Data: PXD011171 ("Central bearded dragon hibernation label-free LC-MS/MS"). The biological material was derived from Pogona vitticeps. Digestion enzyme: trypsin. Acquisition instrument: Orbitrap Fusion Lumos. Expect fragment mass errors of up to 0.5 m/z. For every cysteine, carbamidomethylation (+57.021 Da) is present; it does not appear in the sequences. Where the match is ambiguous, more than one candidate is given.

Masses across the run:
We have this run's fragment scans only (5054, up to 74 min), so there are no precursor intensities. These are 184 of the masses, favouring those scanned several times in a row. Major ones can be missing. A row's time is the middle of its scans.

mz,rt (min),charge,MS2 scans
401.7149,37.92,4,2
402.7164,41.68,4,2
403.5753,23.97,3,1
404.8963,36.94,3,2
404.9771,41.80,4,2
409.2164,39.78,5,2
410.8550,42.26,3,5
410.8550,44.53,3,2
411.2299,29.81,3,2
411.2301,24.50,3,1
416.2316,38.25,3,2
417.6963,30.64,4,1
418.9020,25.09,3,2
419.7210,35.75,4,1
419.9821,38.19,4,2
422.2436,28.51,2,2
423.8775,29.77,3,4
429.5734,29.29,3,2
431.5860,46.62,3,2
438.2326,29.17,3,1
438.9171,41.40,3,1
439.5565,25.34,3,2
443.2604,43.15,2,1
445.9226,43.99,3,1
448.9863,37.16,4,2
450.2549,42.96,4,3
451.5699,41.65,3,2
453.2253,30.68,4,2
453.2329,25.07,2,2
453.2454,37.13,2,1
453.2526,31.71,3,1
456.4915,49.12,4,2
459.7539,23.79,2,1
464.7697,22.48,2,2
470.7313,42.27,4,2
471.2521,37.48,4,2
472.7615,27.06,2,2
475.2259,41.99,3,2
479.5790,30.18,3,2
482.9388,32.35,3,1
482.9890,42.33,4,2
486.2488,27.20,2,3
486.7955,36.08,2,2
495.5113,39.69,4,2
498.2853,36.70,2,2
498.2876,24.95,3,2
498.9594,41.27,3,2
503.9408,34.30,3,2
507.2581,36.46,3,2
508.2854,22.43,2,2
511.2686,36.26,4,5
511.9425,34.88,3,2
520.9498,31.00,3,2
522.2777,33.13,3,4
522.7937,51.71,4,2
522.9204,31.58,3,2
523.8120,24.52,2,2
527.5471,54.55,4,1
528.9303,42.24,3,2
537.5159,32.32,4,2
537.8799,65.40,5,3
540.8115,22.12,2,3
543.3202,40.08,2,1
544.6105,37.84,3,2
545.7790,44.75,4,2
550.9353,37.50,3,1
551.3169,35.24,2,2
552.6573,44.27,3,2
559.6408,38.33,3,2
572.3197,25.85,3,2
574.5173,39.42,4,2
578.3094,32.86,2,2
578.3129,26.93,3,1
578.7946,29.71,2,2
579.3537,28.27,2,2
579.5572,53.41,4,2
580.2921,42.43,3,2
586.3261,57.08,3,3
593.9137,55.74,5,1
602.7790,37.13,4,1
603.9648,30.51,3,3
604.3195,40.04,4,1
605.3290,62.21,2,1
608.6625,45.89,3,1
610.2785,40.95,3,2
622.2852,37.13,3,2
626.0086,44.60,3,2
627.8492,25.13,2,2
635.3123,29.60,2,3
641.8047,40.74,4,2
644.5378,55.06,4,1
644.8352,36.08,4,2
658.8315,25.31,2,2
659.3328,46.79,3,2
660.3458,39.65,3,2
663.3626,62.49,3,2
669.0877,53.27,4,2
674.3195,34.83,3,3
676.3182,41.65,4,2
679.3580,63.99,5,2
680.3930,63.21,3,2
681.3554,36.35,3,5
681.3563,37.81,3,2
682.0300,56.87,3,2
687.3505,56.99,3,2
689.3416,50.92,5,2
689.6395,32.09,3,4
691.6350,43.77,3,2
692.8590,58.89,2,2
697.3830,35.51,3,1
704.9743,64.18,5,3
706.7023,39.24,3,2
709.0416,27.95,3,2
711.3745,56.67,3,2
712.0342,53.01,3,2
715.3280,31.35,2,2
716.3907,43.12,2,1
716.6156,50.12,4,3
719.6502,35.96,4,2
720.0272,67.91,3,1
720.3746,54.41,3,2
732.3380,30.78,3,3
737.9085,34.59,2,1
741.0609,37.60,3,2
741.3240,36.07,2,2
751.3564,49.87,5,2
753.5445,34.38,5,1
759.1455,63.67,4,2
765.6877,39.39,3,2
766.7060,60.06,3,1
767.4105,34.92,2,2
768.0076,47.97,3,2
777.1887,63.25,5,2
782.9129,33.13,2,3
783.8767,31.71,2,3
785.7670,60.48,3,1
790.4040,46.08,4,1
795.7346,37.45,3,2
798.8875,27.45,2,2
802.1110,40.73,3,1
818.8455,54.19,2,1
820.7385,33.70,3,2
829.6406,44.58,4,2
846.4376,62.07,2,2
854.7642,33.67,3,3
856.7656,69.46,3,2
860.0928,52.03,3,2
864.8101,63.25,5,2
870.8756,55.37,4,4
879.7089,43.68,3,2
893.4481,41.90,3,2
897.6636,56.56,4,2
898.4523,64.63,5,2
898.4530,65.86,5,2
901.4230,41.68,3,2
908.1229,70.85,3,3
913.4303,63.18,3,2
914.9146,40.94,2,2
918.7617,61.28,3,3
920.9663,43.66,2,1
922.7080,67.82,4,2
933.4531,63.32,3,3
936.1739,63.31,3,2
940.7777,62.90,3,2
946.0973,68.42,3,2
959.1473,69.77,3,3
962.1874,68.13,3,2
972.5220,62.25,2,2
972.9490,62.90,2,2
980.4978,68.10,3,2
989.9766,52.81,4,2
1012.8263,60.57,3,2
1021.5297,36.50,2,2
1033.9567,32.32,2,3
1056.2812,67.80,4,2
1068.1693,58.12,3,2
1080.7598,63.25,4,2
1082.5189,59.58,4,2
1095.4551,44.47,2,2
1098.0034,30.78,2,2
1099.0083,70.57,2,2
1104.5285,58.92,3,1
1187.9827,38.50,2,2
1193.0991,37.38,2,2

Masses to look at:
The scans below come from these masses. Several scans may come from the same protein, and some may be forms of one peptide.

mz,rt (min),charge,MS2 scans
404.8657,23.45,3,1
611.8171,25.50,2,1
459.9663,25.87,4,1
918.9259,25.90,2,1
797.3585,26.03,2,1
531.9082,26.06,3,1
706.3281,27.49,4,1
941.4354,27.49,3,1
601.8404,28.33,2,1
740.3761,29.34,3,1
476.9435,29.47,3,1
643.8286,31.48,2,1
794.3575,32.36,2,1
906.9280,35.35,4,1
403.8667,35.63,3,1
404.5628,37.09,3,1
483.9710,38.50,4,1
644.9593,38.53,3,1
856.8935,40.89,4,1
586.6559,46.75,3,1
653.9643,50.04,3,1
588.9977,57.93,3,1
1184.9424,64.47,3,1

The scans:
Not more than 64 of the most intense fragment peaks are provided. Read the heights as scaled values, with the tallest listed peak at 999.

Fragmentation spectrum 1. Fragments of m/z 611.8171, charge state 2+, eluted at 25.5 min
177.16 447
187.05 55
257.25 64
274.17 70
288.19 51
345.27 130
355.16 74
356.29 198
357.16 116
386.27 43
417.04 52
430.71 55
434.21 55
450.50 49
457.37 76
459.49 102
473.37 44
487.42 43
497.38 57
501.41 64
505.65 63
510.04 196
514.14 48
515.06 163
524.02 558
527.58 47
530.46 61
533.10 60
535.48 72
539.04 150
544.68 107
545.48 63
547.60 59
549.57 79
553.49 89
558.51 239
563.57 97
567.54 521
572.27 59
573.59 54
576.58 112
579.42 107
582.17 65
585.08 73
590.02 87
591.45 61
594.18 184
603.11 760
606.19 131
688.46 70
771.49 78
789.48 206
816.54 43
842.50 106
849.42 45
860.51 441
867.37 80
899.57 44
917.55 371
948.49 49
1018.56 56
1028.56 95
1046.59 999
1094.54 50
Plausible peptides:
1. KKVTGSSTAGESA [confident]
Protein: Receptor expression-enhancing protein (REEP2, A0A6J0TAF9)
Annotation:
mz,ion
177.16,y2
434.21,y5
867.37,y10
1094.54,y12
257.25,b2
356.29,b3
457.37,b4
688.46,b7
789.48,b8
860.51,b9
917.55,b10
459.49,b10++
1046.59,b11
524.02,b11++
567.54,b12++
288.19,y3-H2O
849.42,y10-H2O
948.49,y11-H2O
539.04,y12-H2O++
497.38,b5-NH3
771.49,b8-H2O
842.50,b9-H2O
899.57,b10-H2O
1028.56,b11-H2O
1018.56,a11
603.11,precursor-H2O++

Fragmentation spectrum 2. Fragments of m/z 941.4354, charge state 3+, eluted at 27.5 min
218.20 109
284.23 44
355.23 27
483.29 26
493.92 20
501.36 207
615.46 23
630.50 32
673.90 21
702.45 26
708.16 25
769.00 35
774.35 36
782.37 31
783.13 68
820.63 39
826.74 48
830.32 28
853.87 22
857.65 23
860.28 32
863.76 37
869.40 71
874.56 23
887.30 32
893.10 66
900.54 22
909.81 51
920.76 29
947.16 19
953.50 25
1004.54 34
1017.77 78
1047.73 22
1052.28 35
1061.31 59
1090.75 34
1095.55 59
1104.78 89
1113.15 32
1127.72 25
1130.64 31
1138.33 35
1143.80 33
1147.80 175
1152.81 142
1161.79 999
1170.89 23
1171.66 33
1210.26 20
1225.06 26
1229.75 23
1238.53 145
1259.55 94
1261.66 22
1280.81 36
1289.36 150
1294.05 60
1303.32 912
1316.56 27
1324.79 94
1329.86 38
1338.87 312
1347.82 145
Plausible peptides:
1. SRTHSSSSVGSGESSQTRSQSSNPGEAK [confident]
Protein: Protein NDRG3 isoform X1 (NDRG3, A0A6J0ST60)
Annotation:
mz,ion
218.20,y2
501.36,y5
615.46,y6
702.45,y7
1004.54,y10
1261.66,y12
782.37,y15++
1127.72,y23++
830.32,b8
1130.64,b12
1259.55,b13
673.90,b14++
953.50,b19++
1017.77,b20++
1061.31,b21++
1104.78,b22++
1161.79,b23++
1210.26,b24++
1238.53,b25++
1303.32,b26++
1338.87,b27++
483.29,y5-H2O
1152.81,b23-H2O++

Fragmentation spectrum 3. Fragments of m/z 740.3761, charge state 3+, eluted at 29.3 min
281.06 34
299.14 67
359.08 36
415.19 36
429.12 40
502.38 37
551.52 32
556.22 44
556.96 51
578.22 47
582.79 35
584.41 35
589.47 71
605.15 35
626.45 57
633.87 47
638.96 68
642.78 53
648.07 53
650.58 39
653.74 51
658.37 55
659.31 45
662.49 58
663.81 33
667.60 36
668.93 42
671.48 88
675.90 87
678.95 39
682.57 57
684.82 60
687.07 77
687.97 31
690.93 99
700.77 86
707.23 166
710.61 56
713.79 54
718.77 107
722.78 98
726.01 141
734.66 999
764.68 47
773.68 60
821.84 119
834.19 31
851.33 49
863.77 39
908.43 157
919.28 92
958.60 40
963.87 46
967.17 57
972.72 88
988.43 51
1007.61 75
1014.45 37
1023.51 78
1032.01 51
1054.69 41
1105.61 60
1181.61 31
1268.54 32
Plausible peptides:
1. LIRSRTHSSSSVGSGESSQTR [confident]
Protein: Protein NDRG3 isoform X1 (NDRG3, A0A6J0ST60)
Annotation:
mz,ion
578.22,y5
707.23,y6
851.33,y8
908.43,y9
1007.61,y10
1181.61,y12
1268.54,y13
919.28,y18++
626.45,b5
821.84,b16++
972.72,b19++
675.90,b13-H2O++
734.66,precursor-H2O+++

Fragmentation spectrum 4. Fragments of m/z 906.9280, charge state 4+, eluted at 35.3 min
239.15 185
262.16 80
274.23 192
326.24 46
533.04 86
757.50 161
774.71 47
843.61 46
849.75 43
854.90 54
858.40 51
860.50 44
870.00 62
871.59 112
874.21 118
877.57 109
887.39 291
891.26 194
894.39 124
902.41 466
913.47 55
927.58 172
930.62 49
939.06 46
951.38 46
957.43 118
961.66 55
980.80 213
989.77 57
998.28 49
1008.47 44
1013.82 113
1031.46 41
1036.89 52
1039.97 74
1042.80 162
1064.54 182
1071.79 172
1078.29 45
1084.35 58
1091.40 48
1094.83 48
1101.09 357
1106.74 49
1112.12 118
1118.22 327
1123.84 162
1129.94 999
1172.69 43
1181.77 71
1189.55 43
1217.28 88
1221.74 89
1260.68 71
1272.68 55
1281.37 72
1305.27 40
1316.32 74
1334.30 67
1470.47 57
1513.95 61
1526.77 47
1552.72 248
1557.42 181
Plausible peptides:
1. THSSSSVGSGESSQTRSQSSNPGEAKHGIPEAADVR [confident]
Protein: Protein NDRG3 isoform X1 (NDRG3, A0A6J0ST60)
Annotation:
mz,ion
274.23,y2
757.50,y7
927.58,y9
1064.54,y10
533.04,y10++
1305.27,y25++
1470.47,y29++
980.80,y29+++
1013.82,y30+++
1042.80,y31+++
1071.79,y32+++
1129.94,y34+++
239.15,b2
326.24,b3
887.39,b10
1039.97,b21++
1181.77,b24++
1217.28,b25++
1281.37,b26++
1118.22,b34+++
930.62,b19-H2O++
902.41,precursor-H2O++++

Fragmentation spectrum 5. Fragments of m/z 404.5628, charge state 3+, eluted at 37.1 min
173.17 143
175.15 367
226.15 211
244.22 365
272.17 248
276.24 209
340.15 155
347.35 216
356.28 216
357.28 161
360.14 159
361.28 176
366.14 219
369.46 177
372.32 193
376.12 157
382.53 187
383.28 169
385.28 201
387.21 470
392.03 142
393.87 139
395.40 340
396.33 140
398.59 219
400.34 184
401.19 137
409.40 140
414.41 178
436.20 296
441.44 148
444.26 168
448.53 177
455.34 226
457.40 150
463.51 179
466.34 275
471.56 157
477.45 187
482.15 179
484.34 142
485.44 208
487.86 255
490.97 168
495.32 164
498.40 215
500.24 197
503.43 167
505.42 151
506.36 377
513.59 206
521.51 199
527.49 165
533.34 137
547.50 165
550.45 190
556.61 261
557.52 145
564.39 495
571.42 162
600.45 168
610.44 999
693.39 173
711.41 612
Plausible peptides:
1. VADSKTPQLPR [confident]
Protein: Myelin expression factor 2 (MYEF2, A0ABM5EXX8)
Annotation:
mz,ion
175.15,y1
272.17,y2
385.28,y3
610.44,y5
711.41,y6
356.28,y6++
521.51,y9++
414.41,b8++
495.32,y4-H2O

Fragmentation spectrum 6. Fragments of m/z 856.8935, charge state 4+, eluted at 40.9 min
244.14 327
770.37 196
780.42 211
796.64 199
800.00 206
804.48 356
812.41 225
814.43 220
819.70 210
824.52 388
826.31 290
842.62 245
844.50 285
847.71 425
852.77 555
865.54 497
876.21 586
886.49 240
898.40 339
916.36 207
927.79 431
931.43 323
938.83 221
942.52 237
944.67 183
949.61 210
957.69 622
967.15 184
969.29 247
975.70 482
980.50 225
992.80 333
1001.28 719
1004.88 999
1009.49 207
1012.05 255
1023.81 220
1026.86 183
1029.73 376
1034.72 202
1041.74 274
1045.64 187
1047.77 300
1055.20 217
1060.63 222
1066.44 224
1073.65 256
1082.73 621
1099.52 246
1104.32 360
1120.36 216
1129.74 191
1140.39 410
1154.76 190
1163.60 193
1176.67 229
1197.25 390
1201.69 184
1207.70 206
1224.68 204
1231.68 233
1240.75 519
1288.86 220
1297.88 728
Plausible peptides:
1. IGNESGSSVNSNDYSYGGQKRPLEDGDQPEPK [confident]
Protein: Far upstream element-binding protein 1 (FUBP1, A0A6J0TS63)
Annotation:
mz,ion
244.14,y2
770.37,y7
1224.68,y11
876.21,y16++
957.69,y17++
1001.28,y18++
1082.73,y19++
1140.39,y20++
1197.25,y21++
1240.75,y22++
1297.88,y23++
865.54,y23+++
927.79,y25+++
975.70,y27+++
1004.88,y28+++
1047.77,y29+++
804.48,b23+++
1073.65,y19-H2O++
1231.68,y22-H2O++
814.43,b9-NH3
847.71,b24+++ or y15++
852.77,precursor-H2O++++

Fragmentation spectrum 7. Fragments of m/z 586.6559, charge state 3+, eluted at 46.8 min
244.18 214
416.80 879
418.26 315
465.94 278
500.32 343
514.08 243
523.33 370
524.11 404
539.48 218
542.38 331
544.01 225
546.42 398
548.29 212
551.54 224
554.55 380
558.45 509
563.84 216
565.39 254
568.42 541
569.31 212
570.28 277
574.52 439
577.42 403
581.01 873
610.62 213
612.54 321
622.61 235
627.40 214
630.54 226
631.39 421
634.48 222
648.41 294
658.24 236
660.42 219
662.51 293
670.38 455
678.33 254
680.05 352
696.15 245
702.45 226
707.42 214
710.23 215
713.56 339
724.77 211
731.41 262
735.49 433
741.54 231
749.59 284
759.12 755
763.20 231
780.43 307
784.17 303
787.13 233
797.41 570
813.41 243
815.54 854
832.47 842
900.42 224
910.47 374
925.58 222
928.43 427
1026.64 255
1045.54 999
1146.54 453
Plausible peptides:
1. KLGTVITPDTWKDGAR [confident]
Protein: Cysteine-rich PDZ-binding protein (CRIPT, A0A6J0TVE6)
Annotation:
mz,ion
418.26,y4
546.42,y5
1045.54,y9
523.33,y9++
1146.54,y10
630.54,y11++
680.05,y12++
759.12,y14++
815.54,y15++
612.54,b6
713.56,b7
925.58,b9
1026.64,b10
514.08,b10++
465.94,y8-H2O++
581.01,precursor-H2O+++

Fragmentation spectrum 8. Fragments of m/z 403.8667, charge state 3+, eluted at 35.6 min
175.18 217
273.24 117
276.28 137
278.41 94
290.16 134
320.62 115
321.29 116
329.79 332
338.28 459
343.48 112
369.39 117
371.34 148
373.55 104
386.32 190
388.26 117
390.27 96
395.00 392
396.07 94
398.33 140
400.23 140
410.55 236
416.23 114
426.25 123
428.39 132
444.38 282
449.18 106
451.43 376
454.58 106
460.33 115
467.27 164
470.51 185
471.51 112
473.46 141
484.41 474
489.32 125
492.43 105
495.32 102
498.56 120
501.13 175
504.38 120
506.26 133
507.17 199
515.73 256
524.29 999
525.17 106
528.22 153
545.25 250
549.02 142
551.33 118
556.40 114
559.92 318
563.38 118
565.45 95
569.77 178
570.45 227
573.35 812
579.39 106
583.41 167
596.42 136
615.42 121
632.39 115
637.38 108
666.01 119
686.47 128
Plausible peptides:
1. ASREEIGEYR [confident]
Protein: Alpha-internexin (INA, A0A6J0TDK1)
Annotation:
mz,ion
175.18,y1
338.28,y2
467.27,y3
524.29,y4
637.38,y5
444.38,b4
573.35,b5
686.47,b6
506.26,y4-H2O
426.25,b4-H2O
525.17,y4 M+1

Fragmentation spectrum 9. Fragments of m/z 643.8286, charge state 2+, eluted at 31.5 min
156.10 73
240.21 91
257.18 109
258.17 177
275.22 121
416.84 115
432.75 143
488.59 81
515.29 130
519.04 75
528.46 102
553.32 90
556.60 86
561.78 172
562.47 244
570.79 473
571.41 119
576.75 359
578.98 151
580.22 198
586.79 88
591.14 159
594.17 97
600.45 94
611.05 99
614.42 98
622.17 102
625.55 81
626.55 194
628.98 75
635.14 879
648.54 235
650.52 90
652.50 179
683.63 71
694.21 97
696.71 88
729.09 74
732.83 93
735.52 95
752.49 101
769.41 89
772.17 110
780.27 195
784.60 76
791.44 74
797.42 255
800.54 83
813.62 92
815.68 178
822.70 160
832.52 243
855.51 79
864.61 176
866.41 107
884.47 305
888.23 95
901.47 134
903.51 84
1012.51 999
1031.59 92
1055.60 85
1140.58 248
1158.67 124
Plausible peptides:
1. NSREYFSKQK [confident]
Protein: thioredoxin-dependent peroxiredoxin (PRDX1, A0A6J0SYY9)
Annotation:
mz,ion
275.22,y2
800.54,y6
650.52,b5
797.42,b6
884.47,b7
1012.51,b8
1140.58,b9
570.79,b9++
257.18,y2-H2O
258.17,y2-NH3
866.41,b7-H2O
635.14,precursor-H2O++

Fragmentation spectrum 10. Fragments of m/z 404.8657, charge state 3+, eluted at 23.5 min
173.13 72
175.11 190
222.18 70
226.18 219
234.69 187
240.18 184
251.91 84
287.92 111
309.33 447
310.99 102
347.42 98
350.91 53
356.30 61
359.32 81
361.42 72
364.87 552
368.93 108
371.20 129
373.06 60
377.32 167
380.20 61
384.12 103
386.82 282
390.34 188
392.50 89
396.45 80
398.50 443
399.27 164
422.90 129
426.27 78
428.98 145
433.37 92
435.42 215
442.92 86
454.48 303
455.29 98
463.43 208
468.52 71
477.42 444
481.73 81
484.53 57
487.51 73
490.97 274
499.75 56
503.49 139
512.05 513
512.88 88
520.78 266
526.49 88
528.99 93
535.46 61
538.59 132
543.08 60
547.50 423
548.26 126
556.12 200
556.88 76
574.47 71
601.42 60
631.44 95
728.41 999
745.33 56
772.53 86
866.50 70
Plausible peptides:
1. TADGDREHRR [confident]
Protein: Voltage-dependent P/Q-type calcium channel subunit alpha (CACNA1A, A0ABM5FLY4)
Annotation:
mz,ion
175.11,y1
234.69,y3++
377.32,y5++
463.43,y7++
520.78,y8++
173.13,b2
745.33,b7
373.06,b7++
547.50,y9-H2O++

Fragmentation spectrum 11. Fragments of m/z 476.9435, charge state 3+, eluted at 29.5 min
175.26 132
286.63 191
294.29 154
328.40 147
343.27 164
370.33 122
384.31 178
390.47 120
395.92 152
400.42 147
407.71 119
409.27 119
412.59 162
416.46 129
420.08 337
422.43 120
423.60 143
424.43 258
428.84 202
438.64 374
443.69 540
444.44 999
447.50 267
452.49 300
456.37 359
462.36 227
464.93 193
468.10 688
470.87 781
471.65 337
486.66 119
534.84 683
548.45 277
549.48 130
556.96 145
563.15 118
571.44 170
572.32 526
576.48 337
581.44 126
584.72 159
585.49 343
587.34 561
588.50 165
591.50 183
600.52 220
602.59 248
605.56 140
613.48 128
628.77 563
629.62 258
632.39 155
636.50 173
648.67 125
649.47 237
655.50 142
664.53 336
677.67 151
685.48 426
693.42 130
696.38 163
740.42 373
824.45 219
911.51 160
Plausible peptides:
1. TASTPSAKPVVSRK [confident]
Protein: Contactin-associated protein 1 (CNTNAP1, A0ABM5GR83)
Annotation:
mz,ion
685.48,y6
486.66,y9++
534.84,y10++
585.49,y11++
628.77,y12++
664.53,y13++
443.69,y13+++
470.87,b10++
343.27,y6++ or b4-H2O

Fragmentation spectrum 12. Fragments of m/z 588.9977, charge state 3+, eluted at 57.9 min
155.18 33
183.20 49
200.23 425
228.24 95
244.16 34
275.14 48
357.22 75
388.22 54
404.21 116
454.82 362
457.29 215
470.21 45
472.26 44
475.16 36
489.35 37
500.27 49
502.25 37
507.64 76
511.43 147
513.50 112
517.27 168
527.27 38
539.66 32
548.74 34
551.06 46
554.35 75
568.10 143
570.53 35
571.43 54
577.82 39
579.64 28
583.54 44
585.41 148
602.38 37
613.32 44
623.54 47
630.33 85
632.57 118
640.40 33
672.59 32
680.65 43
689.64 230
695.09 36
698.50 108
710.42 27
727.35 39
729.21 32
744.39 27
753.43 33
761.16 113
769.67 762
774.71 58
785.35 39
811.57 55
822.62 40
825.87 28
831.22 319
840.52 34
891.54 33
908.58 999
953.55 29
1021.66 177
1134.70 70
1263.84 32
Plausible peptides:
1. NICNELLPLIKPQGR [confident]
Protein: carbonyl reductase (NADPH) (LOC110076821, A0A6J0T904)
Annotation:
mz,ion
457.29,y4
585.41,y5
698.50,y6
811.57,y7
908.58,y8
454.82,y8++
1021.66,y9
511.43,y9++
1134.70,y10
568.10,y10++
1263.84,y11
632.57,y11++
689.64,y12++
769.67,y13++
513.50,y13+++
228.24,b2
388.22,b3
502.25,b4
744.39,b6
891.54,y8-NH3
613.32,b5-H2O
727.35,b6-NH3
200.23,a2

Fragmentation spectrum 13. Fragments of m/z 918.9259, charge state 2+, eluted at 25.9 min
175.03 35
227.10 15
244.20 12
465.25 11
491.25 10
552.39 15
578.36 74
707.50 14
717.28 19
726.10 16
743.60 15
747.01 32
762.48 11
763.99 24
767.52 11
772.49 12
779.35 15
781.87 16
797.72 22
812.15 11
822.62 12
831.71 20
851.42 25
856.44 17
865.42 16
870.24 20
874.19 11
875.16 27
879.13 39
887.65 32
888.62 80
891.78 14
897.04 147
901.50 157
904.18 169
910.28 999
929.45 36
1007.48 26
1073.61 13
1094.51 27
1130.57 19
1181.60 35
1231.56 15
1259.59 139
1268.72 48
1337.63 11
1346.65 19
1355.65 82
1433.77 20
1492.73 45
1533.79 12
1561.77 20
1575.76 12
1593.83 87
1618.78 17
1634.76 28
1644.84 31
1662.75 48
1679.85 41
Relative to scan 3, the neutral mass is about 382.27 Da lighter. Shared peaks include scan 3's y5, y8, y10, y12 and y13. Moved by the same mass: that scan's b5 to 244.20 (b2 here).
Plausible peptides:
1. SRTHSSSSVGSGESSQTR [confident]
Protein: Protein NDRG3 isoform X1 (NDRG3, A0A6J0ST60)
Annotation:
mz,ion
175.03,y1
491.25,y4
578.36,y5
851.42,y8
1007.48,y10
1094.51,y11
1181.60,y12
1268.72,y13
1355.65,y14
1492.73,y15
747.01,y15++
1593.83,y16
797.72,y16++
244.20,b2
929.45,b9
1130.57,b12
1259.59,b13
1346.65,b14
1662.75,b17
227.10,b2-NH3
465.25,b4-NH3
1644.84,b17-H2O
901.50,a9
1634.76,a17
910.28,precursor-H2O++

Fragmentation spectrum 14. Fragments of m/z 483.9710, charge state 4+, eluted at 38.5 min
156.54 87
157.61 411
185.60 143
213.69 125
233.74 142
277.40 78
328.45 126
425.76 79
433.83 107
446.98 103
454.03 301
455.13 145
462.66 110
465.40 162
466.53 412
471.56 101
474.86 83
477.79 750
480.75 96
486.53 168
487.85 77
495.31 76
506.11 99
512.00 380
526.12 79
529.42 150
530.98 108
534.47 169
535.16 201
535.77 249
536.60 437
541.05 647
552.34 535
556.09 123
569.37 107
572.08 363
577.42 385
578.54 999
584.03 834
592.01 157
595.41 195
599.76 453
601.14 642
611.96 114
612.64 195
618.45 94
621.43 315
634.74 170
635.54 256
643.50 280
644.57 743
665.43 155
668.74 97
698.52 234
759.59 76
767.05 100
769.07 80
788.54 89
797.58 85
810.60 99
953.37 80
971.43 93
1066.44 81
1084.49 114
Plausible peptides:
1. ALESHCRADDLISHDGH [confident]
Protein: Serine/threonine protein phosphatase 2A regulatory subunit (PPP2R5C, A0A6J0TLX9)
Annotation:
mz,ion
465.40,y4
552.34,y5
665.43,y6
618.45,y11++
698.52,y12++
767.05,y13++
810.60,y14++
584.03,y15+++
621.43,y16+++
578.54,b10++
634.74,b11++
569.37,b10-H2O++
512.00,y13+++ or b9-H2O++

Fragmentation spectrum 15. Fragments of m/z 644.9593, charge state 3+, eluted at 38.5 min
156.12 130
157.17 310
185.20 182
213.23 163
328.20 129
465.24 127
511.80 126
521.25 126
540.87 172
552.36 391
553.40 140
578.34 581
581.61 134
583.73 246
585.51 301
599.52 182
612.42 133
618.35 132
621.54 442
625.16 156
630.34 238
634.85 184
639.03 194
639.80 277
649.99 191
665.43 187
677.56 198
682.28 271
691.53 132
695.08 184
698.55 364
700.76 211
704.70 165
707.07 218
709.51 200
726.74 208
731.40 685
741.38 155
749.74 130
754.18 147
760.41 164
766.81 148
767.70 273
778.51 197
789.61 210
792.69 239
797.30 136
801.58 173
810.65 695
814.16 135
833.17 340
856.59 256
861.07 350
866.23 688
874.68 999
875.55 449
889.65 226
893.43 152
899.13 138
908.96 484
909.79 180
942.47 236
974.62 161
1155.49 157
The same neutral mass as scan 14, at another charge and at about the same time. Recurring here: scan 14's y5, y6, y11++, y12++, y13++, y14++, y15+++ and y16+++.
Plausible peptides:
1. ALESHCRADDLISHDGH [confident]
Protein: Serine/threonine protein phosphatase 2A regulatory subunit (PPP2R5C, A0A6J0TLX9)
Annotation:
mz,ion
156.12,y1
213.23,y2
328.20,y3
465.24,y4
552.36,y5
665.43,y6
778.51,y7
893.43,y8
618.35,y11++
698.55,y12++
766.81,y13++
810.65,y14++
874.68,y15++
583.73,y15+++
621.54,y16+++
185.20,b2
1155.49,b10
578.34,b10++
634.85,b11++
691.53,b12++
861.07,b15++
889.65,b16++
760.41,y7-H2O
157.17,a2
511.80,y13+++ or b9-H2O++
639.03,precursor-H2O+++
553.40,y5 M+1

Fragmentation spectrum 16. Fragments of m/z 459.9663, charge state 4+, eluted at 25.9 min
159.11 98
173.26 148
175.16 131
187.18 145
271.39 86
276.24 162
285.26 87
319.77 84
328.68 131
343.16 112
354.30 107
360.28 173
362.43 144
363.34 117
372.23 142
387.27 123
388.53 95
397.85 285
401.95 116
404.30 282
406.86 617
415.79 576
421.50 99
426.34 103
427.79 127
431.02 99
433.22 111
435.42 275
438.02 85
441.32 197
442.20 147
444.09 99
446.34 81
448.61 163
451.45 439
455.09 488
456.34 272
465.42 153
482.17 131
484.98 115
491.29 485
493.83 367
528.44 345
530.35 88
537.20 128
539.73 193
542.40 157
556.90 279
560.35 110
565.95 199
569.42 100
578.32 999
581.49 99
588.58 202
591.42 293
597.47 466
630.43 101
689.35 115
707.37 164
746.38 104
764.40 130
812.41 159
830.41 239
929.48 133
Same neutral mass as scan 13, at another charge and at about the same time. The peaks in common include that scan's b9, y1, y4 and y5.
Plausible peptides:
1. SRTHSSSSVGSGESSQTR [confident]
Protein: Protein NDRG3 isoform X1 (NDRG3, A0A6J0ST60)
Annotation:
mz,ion
175.16,y1
276.24,y2
404.30,y3
491.29,y4
578.32,y5
707.37,y6
764.40,y7
426.34,y8++
455.09,y9++
591.42,y12++
173.26,b3++
285.26,b5++
328.68,b6++
372.23,b7++
830.41,b8
415.79,b8++
929.48,b9
465.42,b9++
493.83,b10++
537.20,b11++
565.95,b12++
630.43,b13++
387.27,y3-NH3
560.35,y5-H2O
689.35,y6-H2O
746.38,y7-H2O
812.41,b8-H2O
528.44,b11-H2O++
556.90,b12-H2O++

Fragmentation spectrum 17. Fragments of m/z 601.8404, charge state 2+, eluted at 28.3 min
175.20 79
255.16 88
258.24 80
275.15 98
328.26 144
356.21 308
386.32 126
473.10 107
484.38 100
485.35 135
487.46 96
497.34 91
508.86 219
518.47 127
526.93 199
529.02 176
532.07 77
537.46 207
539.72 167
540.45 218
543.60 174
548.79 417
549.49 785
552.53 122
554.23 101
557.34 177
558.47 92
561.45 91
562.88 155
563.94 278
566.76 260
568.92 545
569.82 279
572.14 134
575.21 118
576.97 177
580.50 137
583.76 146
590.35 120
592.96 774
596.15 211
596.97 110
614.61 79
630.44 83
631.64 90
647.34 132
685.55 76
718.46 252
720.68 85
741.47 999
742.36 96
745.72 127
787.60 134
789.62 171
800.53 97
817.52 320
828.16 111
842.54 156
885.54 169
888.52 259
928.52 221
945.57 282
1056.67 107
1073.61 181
Plausible peptides: no confident match

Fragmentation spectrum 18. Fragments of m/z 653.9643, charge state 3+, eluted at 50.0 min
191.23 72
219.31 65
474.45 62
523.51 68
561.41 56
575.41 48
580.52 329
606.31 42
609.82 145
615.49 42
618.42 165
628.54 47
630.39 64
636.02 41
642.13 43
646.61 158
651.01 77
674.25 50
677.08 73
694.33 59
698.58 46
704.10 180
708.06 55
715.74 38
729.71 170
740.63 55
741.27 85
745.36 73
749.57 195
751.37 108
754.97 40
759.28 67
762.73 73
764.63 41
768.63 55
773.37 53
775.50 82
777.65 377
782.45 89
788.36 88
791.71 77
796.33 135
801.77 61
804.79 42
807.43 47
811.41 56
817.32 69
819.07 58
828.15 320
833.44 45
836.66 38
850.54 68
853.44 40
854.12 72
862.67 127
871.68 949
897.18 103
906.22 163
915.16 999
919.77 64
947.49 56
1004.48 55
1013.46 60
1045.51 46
Plausible peptides:
1. MSSTFDRMGPTMGSGLER [confident]
Protein: Myelin expression factor 2 (MYEF2, A0ABM5EXX8)
Annotation:
mz,ion
561.41,y5
618.42,y6
749.57,y7
850.54,y8
947.49,y9
1004.48,y10
646.61,y12++
704.10,y13++
777.65,y14++
828.15,y15++
871.68,y16++
915.16,y17++
1013.46,b9
606.31,b11++
862.67,y16-H2O++
807.43,b7-H2O
906.22,y17-H2O++ or y17-NH3++

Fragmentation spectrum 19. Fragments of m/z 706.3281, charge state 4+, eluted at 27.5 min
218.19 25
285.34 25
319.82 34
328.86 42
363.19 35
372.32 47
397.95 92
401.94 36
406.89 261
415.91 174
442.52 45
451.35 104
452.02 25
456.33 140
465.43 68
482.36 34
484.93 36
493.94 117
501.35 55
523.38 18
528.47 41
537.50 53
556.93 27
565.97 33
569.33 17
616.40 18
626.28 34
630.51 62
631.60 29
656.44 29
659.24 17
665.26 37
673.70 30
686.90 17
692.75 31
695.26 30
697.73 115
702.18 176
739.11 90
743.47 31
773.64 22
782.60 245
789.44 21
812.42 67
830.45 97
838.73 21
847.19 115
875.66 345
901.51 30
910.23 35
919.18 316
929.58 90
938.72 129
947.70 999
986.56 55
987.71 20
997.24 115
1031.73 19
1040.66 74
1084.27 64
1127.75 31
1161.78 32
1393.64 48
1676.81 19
The same neutral mass as scan 2, in a different charge state and at about the same time. Shared peaks include that scan's b8, b23++, y2, y5, y15++ and y23++.
Plausible peptides:
1. SRTHSSSSVGSGESSQTRSQSSNPGEAK [confident]
Protein: Protein NDRG3 isoform X1 (NDRG3, A0A6J0ST60)
Annotation:
mz,ion
218.19,y2
501.35,y5
789.44,y8
739.11,y14++
782.60,y15++
847.19,y16++
875.66,y17++
919.18,y18++
947.70,y19++
997.24,y20++
1040.66,y21++
1084.27,y22++
1127.75,y23++
482.36,b4
569.33,b5
285.34,b5++
656.44,b6
328.86,b6++
743.47,b7
372.32,b7++
830.45,b8
415.91,b8++
929.58,b9
493.94,b10++
537.50,b11++
565.97,b12++
1161.78,b23++
938.72,y19-H2O++
812.42,b8-H2O
406.89,b8-H2O++
456.33,b9-H2O++
702.18,precursor-H2O++++

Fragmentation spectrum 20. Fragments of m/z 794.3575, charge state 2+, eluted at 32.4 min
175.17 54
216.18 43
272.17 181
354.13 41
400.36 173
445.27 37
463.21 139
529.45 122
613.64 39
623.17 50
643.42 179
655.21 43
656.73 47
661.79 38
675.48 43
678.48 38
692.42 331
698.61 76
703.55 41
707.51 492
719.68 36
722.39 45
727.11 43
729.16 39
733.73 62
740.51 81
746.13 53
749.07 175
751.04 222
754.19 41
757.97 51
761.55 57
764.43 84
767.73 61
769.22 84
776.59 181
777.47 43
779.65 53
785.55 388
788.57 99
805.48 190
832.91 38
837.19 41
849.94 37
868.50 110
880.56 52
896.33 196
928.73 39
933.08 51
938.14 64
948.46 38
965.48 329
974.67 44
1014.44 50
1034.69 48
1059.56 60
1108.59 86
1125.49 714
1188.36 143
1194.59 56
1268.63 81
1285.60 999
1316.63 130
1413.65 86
Plausible peptides:
1. SSKCCCIYEKPR [confident]
Protein: E3 ubiquitin-protein ligase PPP1R11 (PPP1R11, A0ABM5FIS9)
Annotation:
mz,ion
272.17,y2
400.36,y3
529.45,y4
692.42,y5
805.48,y6
965.48,y7
1125.49,y8
1285.60,y9
643.42,y9++
751.04,y11++
463.21,b4
623.17,b5
896.33,b7
1059.56,b8
1188.36,b9
1316.63,b10
948.46,y7-NH3
1108.59,y8-NH3
1268.63,y9-NH3
445.27,b4-H2O
707.51,y10++ or b11++
1413.65,y10 or b11
785.55,precursor-H2O++

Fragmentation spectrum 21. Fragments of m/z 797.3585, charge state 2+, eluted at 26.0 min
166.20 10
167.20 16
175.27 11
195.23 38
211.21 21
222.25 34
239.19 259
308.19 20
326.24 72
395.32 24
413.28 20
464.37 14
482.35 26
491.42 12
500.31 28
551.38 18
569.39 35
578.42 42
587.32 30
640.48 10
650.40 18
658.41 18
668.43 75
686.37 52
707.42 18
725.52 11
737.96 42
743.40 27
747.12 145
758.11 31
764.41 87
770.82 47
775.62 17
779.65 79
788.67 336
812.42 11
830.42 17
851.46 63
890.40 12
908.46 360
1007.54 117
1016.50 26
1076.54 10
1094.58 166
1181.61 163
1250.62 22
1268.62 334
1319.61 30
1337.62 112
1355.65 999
Relative to scan 16, this peptide measures about 243.13 Da lighter. Shared peaks include that scan's y1, y4, y5, y6 and y7. Shifted by that mass: scan 16's b8 to 587.32 (b6 here), b9 to 686.37 (b7 here).
Plausible peptides:
1. THSSSSVGSGESSQTR [confident]
Protein: Protein NDRG3 isoform X1 (NDRG3, A0A6J0ST60)
Annotation:
mz,ion
175.27,y1
491.42,y4
578.42,y5
707.42,y6
764.41,y7
851.46,y8
908.46,y9
1007.54,y10
1094.58,y11
1181.61,y12
1268.62,y13
1355.65,y14
747.12,y15++
239.19,b2
326.24,b3
413.28,b4
500.31,b5
587.32,b6
686.37,b7
743.40,b8
830.42,b9
1016.50,b11
1076.54,y11-H2O
1250.62,y13-H2O
1337.62,y14-H2O
737.96,y15-H2O++
222.25,b2-NH3
308.19,b3-H2O
395.32,b4-H2O
482.35,b5-H2O
569.39,b6-H2O
668.43,b7-H2O
812.42,b9-H2O
211.21,a2
788.67,precursor-H2O++

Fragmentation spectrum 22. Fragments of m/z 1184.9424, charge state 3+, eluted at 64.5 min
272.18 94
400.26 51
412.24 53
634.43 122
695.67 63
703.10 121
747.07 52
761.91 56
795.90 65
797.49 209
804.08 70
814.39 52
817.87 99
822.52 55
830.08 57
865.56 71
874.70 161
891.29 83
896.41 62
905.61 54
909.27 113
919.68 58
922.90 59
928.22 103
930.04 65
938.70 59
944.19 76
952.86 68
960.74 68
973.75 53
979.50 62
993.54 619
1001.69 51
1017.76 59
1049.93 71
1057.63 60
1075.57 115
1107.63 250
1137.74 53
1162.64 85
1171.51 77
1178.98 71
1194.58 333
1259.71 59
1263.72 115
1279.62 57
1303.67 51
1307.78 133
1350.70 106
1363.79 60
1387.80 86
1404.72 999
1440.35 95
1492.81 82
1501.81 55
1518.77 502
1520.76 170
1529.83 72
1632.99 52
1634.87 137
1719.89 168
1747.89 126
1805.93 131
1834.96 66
Plausible peptides:
1. LLEGEETRFSTSGINISSLNPLSNPVYSFQPR [confident]
Protein: Alpha-internexin (INA, A0A6J0TDK1)
Annotation:
mz,ion
272.18,y2
400.26,y3
634.43,y5
797.49,y6
896.41,y7
993.54,y8
1107.63,y9
1194.58,y10
1307.78,y11
1404.72,y12
703.10,y12++
1518.77,y13
1805.93,y16
928.22,y25+++
1075.57,b9
1162.64,b10
1263.72,b11
1350.70,b12
1520.76,b14
1634.87,b15
817.87,b15++
1747.89,b16
874.70,b16++
1834.96,b17
1387.80,y12-NH3
1501.81,y13-NH3
1057.63,b9-H2O
865.56,b16-H2O++
909.27,b17-H2O++
1492.81,a14
1719.89,a16 or y31++
1178.98,precursor-H2O+++

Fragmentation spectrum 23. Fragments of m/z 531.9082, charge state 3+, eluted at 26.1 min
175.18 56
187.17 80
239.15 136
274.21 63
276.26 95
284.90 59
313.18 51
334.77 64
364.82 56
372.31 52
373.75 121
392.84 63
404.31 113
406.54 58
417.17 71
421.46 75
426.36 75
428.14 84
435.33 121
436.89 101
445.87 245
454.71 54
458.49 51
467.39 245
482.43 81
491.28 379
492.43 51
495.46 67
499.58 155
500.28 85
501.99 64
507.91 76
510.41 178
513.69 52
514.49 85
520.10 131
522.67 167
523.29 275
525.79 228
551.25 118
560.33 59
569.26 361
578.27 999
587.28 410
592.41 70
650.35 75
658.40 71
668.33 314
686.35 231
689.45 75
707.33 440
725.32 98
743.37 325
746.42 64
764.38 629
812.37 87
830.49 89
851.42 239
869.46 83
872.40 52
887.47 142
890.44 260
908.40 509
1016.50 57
The same neutral mass as scan 21, in a different charge state and at about the same time. The peaks in common include that scan's b11, y1, y4, y5, y6, y7, y8 and y9.
Plausible peptides:
1. THSSSSVGSGESSQTR [confident]
Protein: Protein NDRG3 isoform X1 (NDRG3, A0A6J0ST60)
Annotation:
mz,ion
175.18,y1
276.26,y2
404.31,y3
491.28,y4
578.27,y5
707.33,y6
764.38,y7
851.42,y8
426.36,y8++
908.40,y9
454.71,y9++
239.15,b2
500.28,b5
587.28,b6
686.35,b7
743.37,b8
372.31,b8++
830.49,b9
887.47,b10
1016.50,b11
560.33,y5-H2O
746.42,y7-H2O
890.44,y9-H2O
445.87,y9-H2O++
569.26,b6-H2O
668.33,b7-H2O
725.32,b8-H2O
812.37,b9-H2O
435.33,b10-H2O++
492.43,y4 M+1

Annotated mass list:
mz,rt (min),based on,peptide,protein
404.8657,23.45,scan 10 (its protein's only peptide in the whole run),TADGDREHRR,CACNA1A (rests on one peptide)
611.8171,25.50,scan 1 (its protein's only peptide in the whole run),KKVTGSSTAGESA,REEP2 (rests on one peptide)
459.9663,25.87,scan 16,SRTHSSSSVGSGESSQTR,NDRG3
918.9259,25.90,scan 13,SRTHSSSSVGSGESSQTR,NDRG3
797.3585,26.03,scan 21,THSSSSVGSGESSQTR,NDRG3
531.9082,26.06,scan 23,THSSSSVGSGESSQTR,NDRG3
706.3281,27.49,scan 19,SRTHSSSSVGSGESSQTRSQSSNPGEAK,NDRG3
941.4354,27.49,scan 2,SRTHSSSSVGSGESSQTRSQSSNPGEAK,NDRG3
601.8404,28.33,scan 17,unlabelled,-
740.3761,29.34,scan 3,LIRSRTHSSSSVGSGESSQTR,NDRG3
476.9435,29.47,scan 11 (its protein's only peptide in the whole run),TASTPSAKPVVSRK,CNTNAP1 (rests on one peptide)
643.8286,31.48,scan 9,NSREYFSKQK,PRDX1
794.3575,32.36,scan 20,SSKCCCIYEKPR,PPP1R11
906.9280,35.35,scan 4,THSSSSVGSGESSQTRSQSSNPGEAKHGIPEAADVR,NDRG3
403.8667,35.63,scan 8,ASREEIGEYR,INA
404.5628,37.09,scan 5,VADSKTPQLPR,MYEF2
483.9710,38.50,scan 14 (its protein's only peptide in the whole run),ALESHCRADDLISHDGH,PPP2R5C (rests on one peptide)
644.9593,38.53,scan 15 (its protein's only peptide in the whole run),ALESHCRADDLISHDGH,PPP2R5C (rests on one peptide)
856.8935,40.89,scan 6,IGNESGSSVNSNDYSYGGQKRPLEDGDQPEPK,FUBP1
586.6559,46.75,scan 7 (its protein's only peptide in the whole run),KLGTVITPDTWKDGAR,CRIPT (rests on one peptide)
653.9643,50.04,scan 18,MSSTFDRMGPTMGSGLER,MYEF2
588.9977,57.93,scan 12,NICNELLPLIKPQGR,carbonyl reductase (NADPH) (A0A6J0T904)
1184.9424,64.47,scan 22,LLEGEETRFSTSGINISSLNPLSNPVYSFQPR,INA

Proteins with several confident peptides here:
- Scans 2, 3, 4, 13, 16, 19, 21 and 23: 5 peptides of Protein NDRG3 isoform X1 (NDRG3, A0A6J0ST60). These scans cover residues 337-377 of its 387 residues.
- Scans 5 and 18: 2 peptides of Myelin expression factor 2 (MYEF2, A0ABM5EXX8). These scans cover residues 347-357 and 543-560 of its 663 residues.
- Scans 8 and 22: 2 peptides of Alpha-internexin (INA, A0A6J0TDK1). These scans cover residues 289-298 and 381-412 of its 478 residues.